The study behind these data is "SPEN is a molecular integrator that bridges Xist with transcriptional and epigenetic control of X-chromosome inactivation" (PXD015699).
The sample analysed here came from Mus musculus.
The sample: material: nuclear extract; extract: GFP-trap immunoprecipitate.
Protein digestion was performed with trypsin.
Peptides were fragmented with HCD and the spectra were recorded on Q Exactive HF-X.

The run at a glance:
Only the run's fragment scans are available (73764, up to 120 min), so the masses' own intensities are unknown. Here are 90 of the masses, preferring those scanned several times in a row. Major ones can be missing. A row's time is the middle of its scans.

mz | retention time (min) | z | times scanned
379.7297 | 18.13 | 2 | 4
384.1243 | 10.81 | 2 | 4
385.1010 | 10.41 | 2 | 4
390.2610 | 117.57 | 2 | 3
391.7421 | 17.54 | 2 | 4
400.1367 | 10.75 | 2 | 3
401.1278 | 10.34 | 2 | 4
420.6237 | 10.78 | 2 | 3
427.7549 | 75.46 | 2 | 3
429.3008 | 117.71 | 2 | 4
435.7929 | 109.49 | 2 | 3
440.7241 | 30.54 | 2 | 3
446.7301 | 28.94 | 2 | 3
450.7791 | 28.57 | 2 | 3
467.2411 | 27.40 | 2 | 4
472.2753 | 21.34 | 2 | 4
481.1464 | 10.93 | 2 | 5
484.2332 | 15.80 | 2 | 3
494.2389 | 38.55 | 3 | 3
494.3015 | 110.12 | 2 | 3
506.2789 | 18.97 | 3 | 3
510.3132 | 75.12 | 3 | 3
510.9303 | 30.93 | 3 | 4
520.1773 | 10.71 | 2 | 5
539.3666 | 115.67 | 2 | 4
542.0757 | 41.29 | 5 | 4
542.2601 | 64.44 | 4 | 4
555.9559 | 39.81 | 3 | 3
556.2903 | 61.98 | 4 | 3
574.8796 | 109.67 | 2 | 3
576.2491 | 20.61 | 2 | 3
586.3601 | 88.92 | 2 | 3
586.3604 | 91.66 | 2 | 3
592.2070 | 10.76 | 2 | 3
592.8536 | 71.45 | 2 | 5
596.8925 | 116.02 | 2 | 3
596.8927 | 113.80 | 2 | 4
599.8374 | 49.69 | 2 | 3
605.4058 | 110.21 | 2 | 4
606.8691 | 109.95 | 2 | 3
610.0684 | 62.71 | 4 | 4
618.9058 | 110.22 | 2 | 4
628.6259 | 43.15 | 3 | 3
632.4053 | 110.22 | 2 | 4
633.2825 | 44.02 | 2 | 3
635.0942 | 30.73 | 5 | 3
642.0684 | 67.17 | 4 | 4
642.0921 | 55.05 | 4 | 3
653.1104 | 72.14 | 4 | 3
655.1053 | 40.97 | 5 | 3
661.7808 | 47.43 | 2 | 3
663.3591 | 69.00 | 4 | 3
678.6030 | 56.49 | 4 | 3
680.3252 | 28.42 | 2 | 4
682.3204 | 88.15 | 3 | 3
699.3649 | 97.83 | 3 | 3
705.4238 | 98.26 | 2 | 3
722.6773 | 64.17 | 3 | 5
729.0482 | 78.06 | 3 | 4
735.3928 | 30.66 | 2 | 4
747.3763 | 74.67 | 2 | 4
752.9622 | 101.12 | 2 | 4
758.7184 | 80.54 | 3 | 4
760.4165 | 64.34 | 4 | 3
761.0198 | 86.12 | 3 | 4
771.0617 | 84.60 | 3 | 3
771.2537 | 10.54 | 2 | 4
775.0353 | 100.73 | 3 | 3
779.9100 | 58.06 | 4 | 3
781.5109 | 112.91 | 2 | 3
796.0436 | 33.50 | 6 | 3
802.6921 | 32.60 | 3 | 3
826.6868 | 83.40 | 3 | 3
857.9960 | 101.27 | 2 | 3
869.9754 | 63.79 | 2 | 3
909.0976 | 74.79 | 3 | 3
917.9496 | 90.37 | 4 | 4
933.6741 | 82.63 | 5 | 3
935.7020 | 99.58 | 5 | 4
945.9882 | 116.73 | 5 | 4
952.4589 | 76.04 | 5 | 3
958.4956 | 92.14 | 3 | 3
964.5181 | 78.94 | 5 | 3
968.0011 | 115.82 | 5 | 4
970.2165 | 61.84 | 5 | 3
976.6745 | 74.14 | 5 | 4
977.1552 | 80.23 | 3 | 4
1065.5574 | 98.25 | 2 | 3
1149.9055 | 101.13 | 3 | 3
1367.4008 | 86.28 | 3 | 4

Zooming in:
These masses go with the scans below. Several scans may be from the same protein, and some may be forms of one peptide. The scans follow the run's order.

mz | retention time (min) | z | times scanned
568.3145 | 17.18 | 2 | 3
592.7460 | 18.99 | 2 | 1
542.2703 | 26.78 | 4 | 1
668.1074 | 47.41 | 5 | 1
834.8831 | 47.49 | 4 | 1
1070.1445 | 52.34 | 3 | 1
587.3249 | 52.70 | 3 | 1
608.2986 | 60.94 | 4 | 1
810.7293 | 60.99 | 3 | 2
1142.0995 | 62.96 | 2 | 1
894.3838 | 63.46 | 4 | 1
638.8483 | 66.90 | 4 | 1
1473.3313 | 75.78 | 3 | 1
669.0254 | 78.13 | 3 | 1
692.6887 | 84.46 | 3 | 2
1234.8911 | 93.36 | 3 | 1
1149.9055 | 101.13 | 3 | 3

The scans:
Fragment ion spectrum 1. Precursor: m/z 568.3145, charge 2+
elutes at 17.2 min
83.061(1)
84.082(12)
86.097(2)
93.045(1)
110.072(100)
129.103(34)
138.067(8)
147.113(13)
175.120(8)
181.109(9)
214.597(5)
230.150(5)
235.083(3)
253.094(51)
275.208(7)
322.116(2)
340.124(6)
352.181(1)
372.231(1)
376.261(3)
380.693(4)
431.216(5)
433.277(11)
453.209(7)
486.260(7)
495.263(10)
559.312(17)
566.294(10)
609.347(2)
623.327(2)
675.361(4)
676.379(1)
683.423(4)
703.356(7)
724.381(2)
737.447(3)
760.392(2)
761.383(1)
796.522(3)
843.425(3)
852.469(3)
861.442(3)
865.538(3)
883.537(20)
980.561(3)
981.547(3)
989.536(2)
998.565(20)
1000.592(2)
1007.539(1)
Fragment ions:
84.082  imm(K-NH3)
86.097  imm(L/I)
110.072  imm(H)
129.103  y1-H2O
147.113  y1
230.150  int TK
235.083  b2-H2O
253.094  b2
275.208  y2
322.116  b3-H2O
340.124  b3
352.181  b6 2+
380.693  b7 2+
431.216  b8 2+
433.277  y4
453.209  b4
486.260  b9-H2O 2+
495.263  b9 2+
559.312  precursor-H2O 2+
566.294  b5
675.361  a6
683.423  y6
703.356  b6
883.537  y8
980.561  y9-H2O
981.547  y9-NH3
998.565  y9
Potential peptides:
1) HDSLLHGTKK | 0.99
From: DNA replication licensing factor MCM3 (Mcm3, P25206)

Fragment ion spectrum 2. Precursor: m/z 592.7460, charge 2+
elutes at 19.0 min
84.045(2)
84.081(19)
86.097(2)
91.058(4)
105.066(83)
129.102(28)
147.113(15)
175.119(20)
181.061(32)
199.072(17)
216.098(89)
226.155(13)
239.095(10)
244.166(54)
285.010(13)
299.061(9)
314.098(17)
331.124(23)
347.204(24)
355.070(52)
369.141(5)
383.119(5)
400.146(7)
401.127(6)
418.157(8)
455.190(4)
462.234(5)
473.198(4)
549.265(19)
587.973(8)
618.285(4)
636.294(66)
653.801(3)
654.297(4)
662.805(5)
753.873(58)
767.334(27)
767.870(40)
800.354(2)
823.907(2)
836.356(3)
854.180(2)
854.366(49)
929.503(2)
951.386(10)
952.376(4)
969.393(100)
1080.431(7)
Fragment ions:
84.045  imm(Q-NH3)
175.119  y1
199.072  b2-NH3
216.098  b2
314.098  b3-NH3
331.124  b3
347.204  y3
400.146  b4-H2O
401.127  b4-NH3
418.157  b4
462.234  y4
549.265  y5
618.285  y6-H2O
636.294  y6
767.334  y7
836.356  y8-H2O
854.366  y8
951.386  y9-H2O
952.376  y9-NH3
969.393  y9
1080.431  y10-NH3
Potential peptides:
1) SQDSMSSDTAR | 0.99
From: DNA replication licensing factor MCM3 (Mcm3, P25206)

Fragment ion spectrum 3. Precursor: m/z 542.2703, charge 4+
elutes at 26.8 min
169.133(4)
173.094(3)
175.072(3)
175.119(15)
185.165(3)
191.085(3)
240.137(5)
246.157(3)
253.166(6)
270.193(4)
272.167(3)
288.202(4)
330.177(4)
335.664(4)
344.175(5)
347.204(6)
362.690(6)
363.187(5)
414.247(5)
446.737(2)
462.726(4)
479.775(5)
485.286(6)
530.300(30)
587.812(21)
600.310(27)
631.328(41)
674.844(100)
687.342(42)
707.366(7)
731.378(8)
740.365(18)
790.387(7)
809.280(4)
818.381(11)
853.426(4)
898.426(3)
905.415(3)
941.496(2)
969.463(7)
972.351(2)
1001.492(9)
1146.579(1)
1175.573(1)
Fragment ions:
173.094  int TA
175.072  int SS
175.119  y1
246.157  y2
253.166  b2-NH3
270.193  b2
272.167  y5 2+
330.177  y3-NH3
335.664  b6-NH3 2+
344.175  b6 2+
347.204  y3
479.775  y9 2+
485.286  b4
530.300  y10 2+
587.812  y11 2+
600.310  b5
631.328  y12 2+
674.844  y13 2+
687.342  b6
740.365  y14 2+
790.387  a7
818.381  b7
905.415  b8
Potential peptides:
1) LRSQDSMSSDTARTSPVTAR | 0.99
From: DNA replication licensing factor MCM3 (Mcm3, P25206)

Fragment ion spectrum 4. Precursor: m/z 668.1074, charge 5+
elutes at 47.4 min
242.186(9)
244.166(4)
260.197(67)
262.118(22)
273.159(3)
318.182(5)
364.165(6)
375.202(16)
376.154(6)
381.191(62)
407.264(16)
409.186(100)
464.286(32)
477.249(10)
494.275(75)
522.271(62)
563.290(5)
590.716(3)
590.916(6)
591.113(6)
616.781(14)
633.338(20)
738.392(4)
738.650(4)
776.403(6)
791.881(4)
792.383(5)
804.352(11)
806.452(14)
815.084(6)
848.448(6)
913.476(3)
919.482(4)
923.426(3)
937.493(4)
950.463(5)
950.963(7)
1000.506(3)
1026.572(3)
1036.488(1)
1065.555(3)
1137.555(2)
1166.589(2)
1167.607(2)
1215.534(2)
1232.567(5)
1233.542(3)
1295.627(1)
Fragment ions:
244.166  y2
616.781  b11 2+
738.392  b7
791.881  y14 2+
792.383  y14 2+ isotope
804.352  b14 2+
806.452  y7
919.482  y8-H2O
937.493  y8
1065.555  y9
1166.589  y10
1215.534  b11-NH3
1232.567  b11
Potential peptides:
1) KTHAKDGESYDPYDFSEAETQMPQVHTPK | 0.90
From: DNA replication licensing factor MCM3 (Mcm3, P25206)

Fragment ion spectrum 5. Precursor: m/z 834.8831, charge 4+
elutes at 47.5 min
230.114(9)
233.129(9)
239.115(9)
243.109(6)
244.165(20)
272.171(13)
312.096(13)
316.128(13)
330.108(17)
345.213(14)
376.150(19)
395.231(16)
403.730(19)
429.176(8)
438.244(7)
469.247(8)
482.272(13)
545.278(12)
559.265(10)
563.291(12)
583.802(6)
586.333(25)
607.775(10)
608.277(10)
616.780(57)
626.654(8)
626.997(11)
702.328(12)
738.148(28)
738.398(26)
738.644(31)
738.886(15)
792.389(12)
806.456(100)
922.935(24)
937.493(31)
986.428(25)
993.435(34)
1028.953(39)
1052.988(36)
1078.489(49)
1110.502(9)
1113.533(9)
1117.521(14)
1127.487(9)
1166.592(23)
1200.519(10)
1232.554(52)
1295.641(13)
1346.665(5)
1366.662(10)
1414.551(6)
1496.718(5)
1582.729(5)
Same neutral mass as scan 4, in a different charge state and at about the same time. The peaks in common include scan 4's b7, b11, b11 2+, y2, y7, y8 and y10.
Fragment ions:
230.114  int TQ
233.129  y4-NH3 2+
239.115  int TH
244.165  y2
345.213  y3
376.150  int YDP
403.730  y7 2+
438.244  b4
469.247  y8 2+
482.272  y4
559.265  b10 2+
563.291  int PQVHT
583.802  y10 2+
607.775  b11-H2O 2+
608.277  b11-NH3 2+
616.780  b11 2+
702.328  y18 3+
738.398  b7
806.456  y7
922.935  y16 2+
937.493  y8
1052.988  y18 2+
1110.502  y19 2+
1117.521  b10
1127.487  b20-H2O 2+
1166.592  y10
1200.519  b21 2+
1232.554  b11
1295.641  y11
1366.662  y12
1582.729  y14
Potential peptides:
1) KTHAKDGESYDPYDFSEAETQMPQVHTPK | 0.99
From: DNA replication licensing factor MCM3 (Mcm3, P25206)

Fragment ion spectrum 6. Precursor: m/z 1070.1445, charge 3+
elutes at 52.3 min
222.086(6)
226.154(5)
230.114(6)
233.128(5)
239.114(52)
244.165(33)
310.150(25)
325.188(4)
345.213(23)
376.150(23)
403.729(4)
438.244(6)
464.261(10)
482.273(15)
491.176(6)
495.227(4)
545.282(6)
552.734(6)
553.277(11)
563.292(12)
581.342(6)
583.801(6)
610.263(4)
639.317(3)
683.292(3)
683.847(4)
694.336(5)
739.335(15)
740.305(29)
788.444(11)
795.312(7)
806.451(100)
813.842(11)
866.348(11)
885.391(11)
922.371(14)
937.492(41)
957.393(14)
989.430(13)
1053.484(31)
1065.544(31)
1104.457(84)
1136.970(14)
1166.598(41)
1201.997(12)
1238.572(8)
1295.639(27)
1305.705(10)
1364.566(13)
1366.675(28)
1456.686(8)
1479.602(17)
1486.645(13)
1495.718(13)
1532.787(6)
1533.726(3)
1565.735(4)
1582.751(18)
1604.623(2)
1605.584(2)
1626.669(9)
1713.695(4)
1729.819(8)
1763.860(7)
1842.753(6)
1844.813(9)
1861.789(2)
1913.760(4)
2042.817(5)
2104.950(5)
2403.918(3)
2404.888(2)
Relative to scan 4, this peptide measures about 128.09 Da lighter. Shared peaks include scan 4's y2, y7, y8, y9 and y10. Shifted by that mass, divided by the ion's charge: that scan's b11 to 1104.457 (b10 here), b11 2+ to 552.734 (b10 2+ here), b14 2+ to 740.305 (b13 2+ here).
Fragment ions:
226.154  y2-H2O
230.114  int TQ
233.128  y4-NH3 2+
239.114  b2
244.165  y2
310.150  b3
325.188  int PQV
345.213  y3
376.150  int YDP
403.729  y7 2+
438.244  b4
464.261  y4-H2O
482.273  y4
491.176  int DPYD
552.734  b10 2+
553.277  b5
563.292  int PQVHT
581.342  y5
583.801  y10 2+
639.317  y11-H2O 2+
683.847  y12 2+
739.335  b7
740.305  b13 2+
788.444  y7-H2O
806.451  y7
813.842  b14 2+
937.492  y8
957.393  b17 2+
989.430  b9
1065.544  y9
1104.457  b10
1166.598  y10
1201.997  b21 2+
1295.639  y11
1364.566  b12
1366.675  y12
1479.602  b13
1495.718  y13
1565.735  y14-NH3
1582.751  y14
1626.669  b14
1713.695  b15
1729.819  y15
1842.753  b16
1913.760  b17
2042.817  b18
2104.950  y18
Potential peptides:
1) THAKDGESYDPYDFSEAETQMPQVHTPK | 0.99
From: DNA replication licensing factor MCM3 (Mcm3, P25206)

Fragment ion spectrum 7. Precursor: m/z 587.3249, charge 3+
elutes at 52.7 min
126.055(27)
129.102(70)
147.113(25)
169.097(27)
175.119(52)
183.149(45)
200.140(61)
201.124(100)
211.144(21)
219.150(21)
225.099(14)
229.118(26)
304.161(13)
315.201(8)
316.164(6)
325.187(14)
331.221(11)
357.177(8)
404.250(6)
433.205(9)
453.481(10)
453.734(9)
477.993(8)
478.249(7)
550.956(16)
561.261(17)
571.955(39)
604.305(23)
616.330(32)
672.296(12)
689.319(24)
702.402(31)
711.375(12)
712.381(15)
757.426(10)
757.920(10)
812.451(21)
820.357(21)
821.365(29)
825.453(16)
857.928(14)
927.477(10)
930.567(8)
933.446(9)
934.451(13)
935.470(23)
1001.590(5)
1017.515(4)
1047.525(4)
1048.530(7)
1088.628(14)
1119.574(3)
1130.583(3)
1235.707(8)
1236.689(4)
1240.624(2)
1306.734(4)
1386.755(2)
Fragment ions:
129.102  y1-H2O
147.113  y1
201.124  a2
229.118  b2
316.164  int PAF
357.177  b3
702.402  y13 2+
757.426  y14-H2O 2+
757.920  y14-NH3 2+
930.567  y8
1001.590  y9
1088.628  y10
1235.707  y11
1306.734  y12
1386.755  y13-NH3
Potential peptides:
1) DIQPAFSADDIAKIKK | 0.99
From: DNA replication licensing factor MCM3 (Mcm3, P25206)

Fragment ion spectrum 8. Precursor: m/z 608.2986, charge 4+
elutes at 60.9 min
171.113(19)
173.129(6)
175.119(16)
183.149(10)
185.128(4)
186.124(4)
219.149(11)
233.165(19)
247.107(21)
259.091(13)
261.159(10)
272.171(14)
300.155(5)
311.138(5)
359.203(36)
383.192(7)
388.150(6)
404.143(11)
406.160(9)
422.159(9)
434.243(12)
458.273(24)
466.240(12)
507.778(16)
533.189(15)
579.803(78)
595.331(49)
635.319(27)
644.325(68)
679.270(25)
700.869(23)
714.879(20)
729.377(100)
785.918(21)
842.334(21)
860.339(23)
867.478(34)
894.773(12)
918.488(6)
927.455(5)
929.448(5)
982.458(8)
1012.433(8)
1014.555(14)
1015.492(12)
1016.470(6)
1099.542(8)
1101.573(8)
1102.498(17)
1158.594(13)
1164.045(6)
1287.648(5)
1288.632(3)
Fragment ions:
171.113  int IG
175.119  y1
259.091  int EE
272.171  y2
300.155  int GLE
311.138  int FY
359.203  y3
388.150  int EEF-H2O
404.143  b3-NH3
406.160  int EEF
422.159  int YEE
434.243  y8 2+
458.273  y4
507.778  y9 2+
533.189  b4-NH3
579.803  y11 2+
595.331  y5
635.319  y12-H2O 2+
644.325  y12 2+
679.270  b5-H2O
700.869  y13 2+
729.377  y14 2+
785.918  y15 2+
842.334  b6-H2O
860.339  b6
867.478  y8
1012.433  b8-H2O
1014.555  y9
1101.573  y10
1158.594  y11
1287.648  y12
Potential peptides:
1) QYEEFYIGLEGSFGSKHVSPR | 0.99
From: DNA replication licensing factor MCM3 (Mcm3, P25206)

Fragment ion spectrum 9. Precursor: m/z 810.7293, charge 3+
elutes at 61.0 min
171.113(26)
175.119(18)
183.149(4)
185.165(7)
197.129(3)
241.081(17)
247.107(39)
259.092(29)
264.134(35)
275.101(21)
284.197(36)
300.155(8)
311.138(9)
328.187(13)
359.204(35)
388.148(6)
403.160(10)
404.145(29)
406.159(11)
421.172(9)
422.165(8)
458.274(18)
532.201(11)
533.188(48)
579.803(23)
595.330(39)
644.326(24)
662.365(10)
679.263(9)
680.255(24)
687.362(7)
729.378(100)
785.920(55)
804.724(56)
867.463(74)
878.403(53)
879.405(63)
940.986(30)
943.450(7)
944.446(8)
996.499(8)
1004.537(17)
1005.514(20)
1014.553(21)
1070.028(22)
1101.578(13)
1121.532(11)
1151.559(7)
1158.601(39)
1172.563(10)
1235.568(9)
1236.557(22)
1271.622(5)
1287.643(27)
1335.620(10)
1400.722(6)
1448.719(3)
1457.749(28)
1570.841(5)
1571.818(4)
The same neutral mass as scan 8, at another charge and at about the same time. The peaks in common include that scan's y9, y10, y11, y11 2+, y12, y12 2+, y14 2+ and y15 2+.
Fragment ions:
171.113  int IG
175.119  y1
241.081  int EE-H2O
259.092  int EE
264.134  a2
275.101  b2-NH3
284.197  int IGL
300.155  int GLE
311.138  int FY
359.204  y3
388.148  int EEF-H2O
403.160  b3-H2O
404.145  b3-NH3
406.159  int EEF
421.172  b3
458.274  y4
532.201  b4-H2O
533.188  b4-NH3
579.803  y11 2+
595.330  y5
644.326  y12 2+
680.255  b5-NH3
729.378  y14 2+
785.920  y15 2+
804.724  precursor-H2O 3+
940.986  y17 2+
996.499  y18-H2O 2+
1005.514  y18 2+
1014.553  y9
1070.028  y19 2+
1101.578  y10
1151.559  y20 2+
1158.601  y11
1287.643  y12
1400.722  y13
1457.749  y14
1570.841  y15
Potential peptides:
1) QYEEFYIGLEGSFGSKHVSPR | 0.99
From: DNA replication licensing factor MCM3 (Mcm3, P25206)

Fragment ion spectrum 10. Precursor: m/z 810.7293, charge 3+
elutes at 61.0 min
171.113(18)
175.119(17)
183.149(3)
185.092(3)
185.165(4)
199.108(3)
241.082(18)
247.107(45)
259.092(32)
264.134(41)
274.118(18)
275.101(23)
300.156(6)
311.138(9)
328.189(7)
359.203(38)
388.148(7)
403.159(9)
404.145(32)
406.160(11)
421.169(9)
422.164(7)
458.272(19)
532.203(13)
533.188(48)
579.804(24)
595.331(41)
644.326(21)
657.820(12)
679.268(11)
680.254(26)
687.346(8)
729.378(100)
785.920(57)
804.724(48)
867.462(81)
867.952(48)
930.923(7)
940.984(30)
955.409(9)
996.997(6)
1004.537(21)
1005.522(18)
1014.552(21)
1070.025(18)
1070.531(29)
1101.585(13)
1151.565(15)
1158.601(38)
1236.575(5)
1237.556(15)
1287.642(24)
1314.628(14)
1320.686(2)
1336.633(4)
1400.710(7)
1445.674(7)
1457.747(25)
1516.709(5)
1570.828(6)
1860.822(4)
The same precursor as scan 9 and at about the same time. Recurring here: scan 9's y12 2+, y14, y14 2+, y15, y15 2+, y17 2+, y19 2+ and y20 2+.
Fragment ions:
171.113  int IG
175.119  y1
185.092  int SP
241.082  int EE-H2O
259.092  int EE
264.134  a2
274.118  b2-H2O
275.101  b2-NH3
300.156  int GLE
311.138  int FY
359.203  y3
388.148  int EEF-H2O
403.159  b3-H2O
404.145  b3-NH3
406.160  int EEF
421.169  b3
458.272  y4
532.203  b4-H2O
533.188  b4-NH3
579.804  y11 2+
595.331  y5
644.326  y12 2+
679.268  b5-H2O
680.254  b5-NH3
729.378  y14 2+
785.920  y15 2+
804.724  precursor-H2O 3+
940.984  y17 2+
996.997  y18-NH3 2+
1014.552  y9
1070.025  y19 2+
1070.531  y19 2+ isotope
1101.585  y10
1151.565  y20 2+
1158.601  y11
1287.642  y12
1457.747  y14
1570.828  y15
Potential peptides:
1) QYEEFYIGLEGSFGSKHVSPR | 0.99
From: DNA replication licensing factor MCM3 (Mcm3, P25206)

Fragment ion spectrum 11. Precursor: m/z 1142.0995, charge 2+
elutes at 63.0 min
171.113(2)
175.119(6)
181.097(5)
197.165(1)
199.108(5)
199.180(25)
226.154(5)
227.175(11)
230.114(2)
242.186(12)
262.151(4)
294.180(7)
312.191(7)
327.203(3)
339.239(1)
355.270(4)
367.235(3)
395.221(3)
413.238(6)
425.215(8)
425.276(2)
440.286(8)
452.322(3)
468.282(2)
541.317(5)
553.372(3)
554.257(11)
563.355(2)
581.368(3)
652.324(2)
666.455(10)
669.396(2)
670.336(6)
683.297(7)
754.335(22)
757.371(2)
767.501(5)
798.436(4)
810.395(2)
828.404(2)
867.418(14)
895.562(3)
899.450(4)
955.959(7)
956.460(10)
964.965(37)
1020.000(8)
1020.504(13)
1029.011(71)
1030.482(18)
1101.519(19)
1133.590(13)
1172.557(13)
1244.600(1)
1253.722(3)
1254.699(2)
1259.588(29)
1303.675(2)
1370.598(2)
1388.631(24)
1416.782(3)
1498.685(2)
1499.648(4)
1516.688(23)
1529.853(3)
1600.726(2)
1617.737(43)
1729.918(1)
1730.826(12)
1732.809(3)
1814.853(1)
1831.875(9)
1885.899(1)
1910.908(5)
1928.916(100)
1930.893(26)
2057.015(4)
Fragment ions:
171.113  int PT-CO
175.119  y1
181.097  int PT-H2O
199.108  int PT
199.180  a2
226.154  int KP
227.175  b2
230.114  int TQ
242.186  int IK
262.151  y2
294.180  int PTL-H2O
312.191  int PTL
327.203  int KPT
339.239  int IKP
355.270  b3
413.238  int PTLT
425.215  y3
440.286  int IKPT
452.322  b4
553.372  b5
554.257  y4
666.455  b6
670.336  int PTLTQE
683.297  y5
754.335  y6
767.501  b7
867.418  y7
895.562  b8
955.959  y17-H2O 2+
956.460  y17-NH3 2+
964.965  y17 2+
1020.000  y18-H2O 2+
1020.504  y18-NH3 2+
1029.011  y18 2+
1030.482  y8
1101.519  y9
1133.590  precursor-NH3 2+
1172.557  y10
1259.588  y11
1388.631  y12
1416.782  b13
1498.685  y13-H2O
1516.688  y13
1529.853  b14
1617.737  y14
1730.826  y15
1814.853  y16-NH3
1831.875  y16
1910.908  y17-H2O
1928.916  y17
2057.015  y18
Potential peptides:
1) IIKPTLTQESAAYIAEEYSR | 0.99
From: DNA replication licensing factor MCM3 (Mcm3, P25206)

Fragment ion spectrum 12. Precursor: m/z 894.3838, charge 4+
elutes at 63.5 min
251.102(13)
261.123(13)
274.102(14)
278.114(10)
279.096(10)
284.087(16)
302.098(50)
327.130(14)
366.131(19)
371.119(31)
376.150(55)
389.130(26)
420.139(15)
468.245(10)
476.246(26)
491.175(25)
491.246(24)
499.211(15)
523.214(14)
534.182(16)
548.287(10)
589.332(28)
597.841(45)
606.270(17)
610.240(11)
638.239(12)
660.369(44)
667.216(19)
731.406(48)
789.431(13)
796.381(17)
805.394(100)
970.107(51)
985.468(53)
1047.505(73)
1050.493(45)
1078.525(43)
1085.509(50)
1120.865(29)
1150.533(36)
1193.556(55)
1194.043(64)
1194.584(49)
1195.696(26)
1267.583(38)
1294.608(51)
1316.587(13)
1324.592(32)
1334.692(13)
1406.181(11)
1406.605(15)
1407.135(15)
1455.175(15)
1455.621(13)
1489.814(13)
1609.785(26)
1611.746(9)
Fragment ions:
251.102  int SY
261.123  int PY
274.102  a3
279.096  int YD
284.087  b3-H2O
302.098  b3
366.131  int SYD
371.119  b4-H2O
376.150  int YDP
389.130  b4
491.175  int DPYD
491.246  y4
534.182  b5-H2O
606.270  y5
667.216  b6
805.394  y14 2+
970.107  y25 3+
985.468  y17 2+
1047.505  y9
1085.509  y19 2+
1193.556  y21 2+
1267.583  y11-H2O
1324.592  y23 2+
1609.785  y14
Potential peptides:
1) DGESYDPYDFSEAETQMPQVHTPKTDDSQEK | 0.90
From: DNA replication licensing factor MCM3 (Mcm3, P25206)

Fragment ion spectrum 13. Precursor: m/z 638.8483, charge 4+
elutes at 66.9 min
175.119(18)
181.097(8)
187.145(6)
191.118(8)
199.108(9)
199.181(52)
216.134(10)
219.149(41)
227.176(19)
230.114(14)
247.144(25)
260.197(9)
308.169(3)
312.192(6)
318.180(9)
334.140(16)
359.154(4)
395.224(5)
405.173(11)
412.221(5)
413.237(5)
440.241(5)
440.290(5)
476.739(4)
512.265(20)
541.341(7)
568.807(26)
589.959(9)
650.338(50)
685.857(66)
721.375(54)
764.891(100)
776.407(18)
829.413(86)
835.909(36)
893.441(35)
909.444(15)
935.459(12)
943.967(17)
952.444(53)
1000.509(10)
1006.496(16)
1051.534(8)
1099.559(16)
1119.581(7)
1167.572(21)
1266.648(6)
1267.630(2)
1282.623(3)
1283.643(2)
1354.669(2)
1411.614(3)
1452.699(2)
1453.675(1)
Relative to scan 11, the neutral mass is about 269.18 Da heavier. The peaks in common include scan 11's b2 and y1. Shifted by that mass, divided by the ion's charge: that scan's y17 2+ to 1099.559 (y19 2+ here).
Fragment ions:
175.119  y1
181.097  int PT-H2O
199.108  int PT
199.181  a2
227.176  b2
230.114  int TQ
312.192  int PTL
359.154  int TQE
412.221  y6 2+
413.237  int PTLT
440.290  int IKPT
512.265  y8 2+
568.807  y9 2+
650.338  y10 2+
685.857  y11 2+
721.375  y12 2+
764.891  y13 2+
829.413  y14 2+
893.441  y15 2+
935.459  y7-NH3
943.967  y16 2+
1000.509  y17 2+
1006.496  y8-NH3
1099.559  y19 2+
1119.581  y9-NH3
Potential peptides:
1) IIKPTLTQESAAYIAEEYSRLR | 0.99
From: DNA replication licensing factor MCM3 (Mcm3, P25206)
Probably co-isolated: VFAFDAVSKPGMDYELK/3 at m/z 639.65, with b2 247.144, y2 260.197, b3 318.180, y8 952.444, y10 1167.572, y11 1266.648, y13 1452.699

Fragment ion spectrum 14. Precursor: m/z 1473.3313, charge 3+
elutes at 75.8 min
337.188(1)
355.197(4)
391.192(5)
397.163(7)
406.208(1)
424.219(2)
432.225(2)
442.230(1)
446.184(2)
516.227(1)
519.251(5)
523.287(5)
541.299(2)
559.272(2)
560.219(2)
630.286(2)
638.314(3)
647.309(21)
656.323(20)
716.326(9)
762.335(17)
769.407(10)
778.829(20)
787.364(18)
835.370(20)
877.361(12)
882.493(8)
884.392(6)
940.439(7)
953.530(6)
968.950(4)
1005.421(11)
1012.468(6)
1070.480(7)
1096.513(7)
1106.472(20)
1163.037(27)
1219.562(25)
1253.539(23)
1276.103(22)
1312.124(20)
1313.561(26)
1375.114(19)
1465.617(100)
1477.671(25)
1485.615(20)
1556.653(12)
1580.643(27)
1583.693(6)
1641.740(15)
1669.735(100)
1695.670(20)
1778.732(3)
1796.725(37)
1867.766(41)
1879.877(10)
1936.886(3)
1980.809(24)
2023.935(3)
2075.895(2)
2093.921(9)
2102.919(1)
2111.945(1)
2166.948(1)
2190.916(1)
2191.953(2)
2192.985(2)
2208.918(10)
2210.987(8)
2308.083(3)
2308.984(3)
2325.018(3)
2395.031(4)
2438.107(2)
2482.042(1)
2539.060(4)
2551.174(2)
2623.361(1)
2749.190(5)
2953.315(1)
Fragment ions:
355.197  int PLGS
391.192  y3
397.163  b3
442.230  int PLGSS
519.251  y4
541.299  int PLGSSV
560.219  b4
630.286  y5-NH3
647.309  y5
716.326  b5
762.335  y6
778.829  b14 2+
787.364  b6
835.370  b15 2+
877.361  y7
940.439  b17 2+
968.950  b18 2+
1005.421  y8
1012.468  b19 2+
1070.480  b9
1096.513  b21-H2O 2+
1106.472  y9
1163.037  b22 2+
1219.562  b23 2+
1253.539  y10
1276.103  b24 2+
1313.561  b11
1375.114  y25 2+
1465.617  y12
1485.615  b13
1556.653  b14
1580.643  y13
1641.740  a15
1669.735  b15
1695.670  y14
1778.732  y15-H2O
1796.725  y15
1867.766  y16
1879.877  b17
1936.886  b18
1980.809  y17
2023.935  b19
2075.895  y18-H2O
2093.921  y18
2190.916  y19-H2O
2191.953  y19-NH3
2192.985  b21-NH3
2208.918  y19
2325.018  b22
2395.031  y21
2438.107  b23
2482.042  y22
2539.060  y23
2953.315  b28
Potential peptides:
1) MHQYRAPGEQDGDALPLGSSVDILATDDPDFTQDDQQDTR | 0.99
From: DNA replication licensing factor MCM3 (Mcm3, P25206)

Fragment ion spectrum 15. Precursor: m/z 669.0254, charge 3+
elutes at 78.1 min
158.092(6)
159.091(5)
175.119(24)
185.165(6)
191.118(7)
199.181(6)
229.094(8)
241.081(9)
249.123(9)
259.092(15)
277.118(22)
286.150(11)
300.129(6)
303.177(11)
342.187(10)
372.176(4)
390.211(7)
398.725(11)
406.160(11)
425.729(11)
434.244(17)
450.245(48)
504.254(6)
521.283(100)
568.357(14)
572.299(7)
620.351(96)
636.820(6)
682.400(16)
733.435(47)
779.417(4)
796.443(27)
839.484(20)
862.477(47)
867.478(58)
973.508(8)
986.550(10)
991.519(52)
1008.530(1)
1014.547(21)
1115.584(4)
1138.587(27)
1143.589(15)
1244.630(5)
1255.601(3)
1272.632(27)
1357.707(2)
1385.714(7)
Fragment ions:
158.092  a2
175.119  y1
229.094  int NN
241.081  int EE-H2O
249.123  int FE-CO
259.092  int EE
277.118  int FE
286.150  y2-NH3
300.129  int NNA
303.177  y2
342.187  b3
372.176  int EEL
390.211  b7-NH3 2+
398.725  b7 2+
406.160  int FEE
425.729  b8-NH3 2+
434.244  b8 2+
450.245  y3
504.254  y4-NH3
521.283  y4
568.357  b5
572.299  b10 2+
620.351  y5
636.820  b11 2+
682.400  b6
733.435  y6
779.417  b7-NH3
796.443  b7
839.484  a8
862.477  y7
867.478  b8
973.508  y8-H2O
986.550  a9
991.519  y8
1014.547  b9
1138.587  y9
1143.589  b10
1244.630  a11
1255.601  b11-NH3
1272.632  b11
1385.714  b12
Potential peptides:
1) ANRLLNNAFEELVAFQR | 0.99
From: DNA replication licensing factor MCM3 (Mcm3, P25206)

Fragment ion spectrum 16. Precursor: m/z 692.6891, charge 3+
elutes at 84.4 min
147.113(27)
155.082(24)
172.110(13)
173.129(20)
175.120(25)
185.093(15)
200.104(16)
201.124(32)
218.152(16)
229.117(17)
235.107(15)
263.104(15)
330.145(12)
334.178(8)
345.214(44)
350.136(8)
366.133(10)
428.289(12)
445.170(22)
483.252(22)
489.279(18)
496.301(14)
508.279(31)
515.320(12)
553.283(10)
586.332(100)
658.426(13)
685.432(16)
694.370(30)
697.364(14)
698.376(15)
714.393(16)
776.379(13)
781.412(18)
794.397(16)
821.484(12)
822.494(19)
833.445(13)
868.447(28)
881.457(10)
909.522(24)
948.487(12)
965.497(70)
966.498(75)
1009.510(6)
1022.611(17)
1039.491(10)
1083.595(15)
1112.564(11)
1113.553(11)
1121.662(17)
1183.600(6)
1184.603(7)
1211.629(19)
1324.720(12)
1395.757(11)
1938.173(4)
Fragment ions:
147.113  y1
345.214  y3
366.133  b3
483.252  y9 2+
508.279  y4
694.370  y6
698.376  y13 2+
776.379  b7-H2O
781.412  y7
794.397  b7
868.447  y8
948.487  y18-NH3 2+
965.497  y9
966.498  y9 isotope
1112.564  y10
1183.600  y11
1184.603  y11 isotope
1395.757  y13
Potential peptides:
1) YSDLTTLVAFPSSSVYPTK | 0.99
From: DNA replication licensing factor MCM3 (Mcm3, P25206)

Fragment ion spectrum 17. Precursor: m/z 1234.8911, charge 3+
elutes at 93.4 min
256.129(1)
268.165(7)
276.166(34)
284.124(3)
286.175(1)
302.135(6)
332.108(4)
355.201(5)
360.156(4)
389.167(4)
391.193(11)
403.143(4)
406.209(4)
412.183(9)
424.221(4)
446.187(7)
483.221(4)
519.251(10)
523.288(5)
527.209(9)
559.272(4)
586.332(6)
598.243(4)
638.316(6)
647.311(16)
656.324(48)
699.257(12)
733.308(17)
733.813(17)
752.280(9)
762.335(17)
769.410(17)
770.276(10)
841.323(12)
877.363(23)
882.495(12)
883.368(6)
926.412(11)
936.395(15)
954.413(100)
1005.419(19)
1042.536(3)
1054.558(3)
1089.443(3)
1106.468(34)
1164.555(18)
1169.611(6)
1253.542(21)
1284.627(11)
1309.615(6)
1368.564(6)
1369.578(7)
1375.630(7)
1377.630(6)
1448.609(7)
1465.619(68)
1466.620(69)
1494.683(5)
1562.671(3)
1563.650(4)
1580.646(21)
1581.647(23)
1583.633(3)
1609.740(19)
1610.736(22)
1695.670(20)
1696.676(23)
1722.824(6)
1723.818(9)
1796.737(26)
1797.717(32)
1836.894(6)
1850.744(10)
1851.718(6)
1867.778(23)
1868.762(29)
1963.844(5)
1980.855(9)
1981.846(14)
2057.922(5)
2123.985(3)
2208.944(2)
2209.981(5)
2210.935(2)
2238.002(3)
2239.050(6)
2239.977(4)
Relative to scan 14, the neutral mass is about 715.32 Da lighter. Recurring here: scan 14's y9, y10, y12, y13, y14, y15, y16 and y19. Moved by the same mass: that scan's b11 to 598.243 (b6 here), b14 to 841.323 (b9 here), b15 to 954.413 (b10 here), b17 to 1164.555 (b12 here), b28 to 2238.002 (b23 here).
Fragment ions:
268.165  int PLG
276.166  y2
284.124  int PGE
286.175  int LAT
302.135  int SVD
332.108  int TDD
360.156  int PDF
389.167  int SSVD
391.193  y3
403.143  int ATDD
412.183  int PGEQ
483.221  b5
519.251  y4
527.209  int PGEQD
598.243  b6
647.311  y5
733.308  y12 2+
733.813  y12 2+ isotope
752.280  b8-H2O
762.335  y6
841.323  b9
877.363  y7
936.395  b10-H2O
954.413  b10
1005.419  y8
1089.443  y9-NH3
1106.468  y9
1164.555  b12
1253.542  y10
1368.564  y11
1369.578  y11 isotope
1377.630  b15-H2O
1448.609  y12-NH3
1465.619  y12
1466.620  y12 isotope
1494.683  b16
1580.646  y13
1581.647  y13 isotope
1609.740  b17
1610.736  y30 2+
1695.670  y14
1696.676  y14 isotope
1722.824  b18
1723.818  b18 isotope
1796.737  y15
1850.744  y16-NH3
1867.778  y16
1963.844  y17-NH3
1980.855  y17
1981.846  y17 isotope
2208.944  y19
2238.002  b23
Potential peptides:
1) APGEQDGDALPLGSSVDILATDDPDFTQDDQQDTR | 0.99
From: DNA replication licensing factor MCM3 (Mcm3, P25206)

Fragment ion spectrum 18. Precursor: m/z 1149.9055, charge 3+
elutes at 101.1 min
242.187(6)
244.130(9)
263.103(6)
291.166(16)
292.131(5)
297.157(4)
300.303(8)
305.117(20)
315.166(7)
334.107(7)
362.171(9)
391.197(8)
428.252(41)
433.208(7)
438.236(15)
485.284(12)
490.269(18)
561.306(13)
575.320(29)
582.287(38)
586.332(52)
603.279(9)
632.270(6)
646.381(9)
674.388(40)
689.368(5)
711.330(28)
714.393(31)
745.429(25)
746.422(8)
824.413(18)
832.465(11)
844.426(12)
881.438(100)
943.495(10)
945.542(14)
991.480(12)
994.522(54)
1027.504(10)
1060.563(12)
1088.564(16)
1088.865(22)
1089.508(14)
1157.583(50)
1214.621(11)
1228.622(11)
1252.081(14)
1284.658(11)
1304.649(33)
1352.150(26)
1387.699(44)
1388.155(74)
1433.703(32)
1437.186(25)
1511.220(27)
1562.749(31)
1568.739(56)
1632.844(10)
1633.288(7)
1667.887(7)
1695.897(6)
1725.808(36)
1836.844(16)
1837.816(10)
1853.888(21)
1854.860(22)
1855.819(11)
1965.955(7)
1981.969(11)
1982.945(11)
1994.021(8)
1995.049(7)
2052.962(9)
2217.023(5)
Fragment ions:
242.187  int LK
244.130  int KD
263.103  int DF
291.166  y3
292.131  int QY
362.171  int DFV
391.197  int KDF
428.252  b4
433.208  int DFVA
438.236  y4
490.269  int KDFV
575.320  b5
582.287  y6
674.388  b6
689.368  b13-H2O 2+
711.330  y7
745.429  b7
824.413  y8
832.465  b8
881.438  y9
943.495  b17 2+
945.542  b9
991.480  y17 2+
994.522  y10
1060.563  b10
1157.583  y11
1214.621  b12-H2O
1252.081  y22 2+
1304.649  y12
1352.150  y24 2+
1433.703  y13
1437.186  y26 2+
1562.749  y14
1725.808  y15
1836.844  y16-NH3
1853.888  y16
1981.969  y17
2052.962  y18
Potential peptides:
1) ALKDFVASIDATYAKQYEEFYIGLEGSFGSK | 0.99
From: DNA replication licensing factor MCM3 (Mcm3, P25206)

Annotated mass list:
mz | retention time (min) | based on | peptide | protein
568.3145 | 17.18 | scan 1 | HDSLLHGTKK | Mcm3
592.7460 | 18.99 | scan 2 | SQDSMSSDTAR | Mcm3
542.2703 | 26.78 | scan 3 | LRSQDSMSSDTARTSPVTAR | Mcm3
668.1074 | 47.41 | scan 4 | KTHAKDGESYDPYDFSEAETQMPQVHTPK | Mcm3
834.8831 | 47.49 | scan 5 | KTHAKDGESYDPYDFSEAETQMPQVHTPK | Mcm3
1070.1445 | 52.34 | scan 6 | THAKDGESYDPYDFSEAETQMPQVHTPK | Mcm3
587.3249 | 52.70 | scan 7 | DIQPAFSADDIAKIKK | Mcm3
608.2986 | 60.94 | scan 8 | QYEEFYIGLEGSFGSKHVSPR | Mcm3
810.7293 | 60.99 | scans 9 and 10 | QYEEFYIGLEGSFGSKHVSPR | Mcm3
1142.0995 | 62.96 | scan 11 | IIKPTLTQESAAYIAEEYSR | Mcm3
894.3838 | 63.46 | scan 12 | DGESYDPYDFSEAETQMPQVHTPKTDDSQEK | Mcm3
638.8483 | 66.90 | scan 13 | IIKPTLTQESAAYIAEEYSRLR | Mcm3
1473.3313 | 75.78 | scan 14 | MHQYRAPGEQDGDALPLGSSVDILATDDPDFTQDDQQDTR | Mcm3
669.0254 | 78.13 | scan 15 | ANRLLNNAFEELVAFQR | Mcm3
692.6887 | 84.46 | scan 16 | YSDLTTLVAFPSSSVYPTK | Mcm3
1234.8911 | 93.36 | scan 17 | APGEQDGDALPLGSSVDILATDDPDFTQDDQQDTR | Mcm3
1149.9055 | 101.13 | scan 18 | ALKDFVASIDATYAKQYEEFYIGLEGSFGSK | Mcm3

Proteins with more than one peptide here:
- Scans 1, 2, 3, 4, 5, 6, 7, 8, 9, 10, 11, 12, 13, 14, 15, 16, 17 and 18: 15 peptides of DNA replication licensing factor MCM3 (Mcm3, P25206). These scans cover residues 62-114, 159-177, 271-286, 504-543, 548-557, 577-616 and 693-728 of its 812 residues.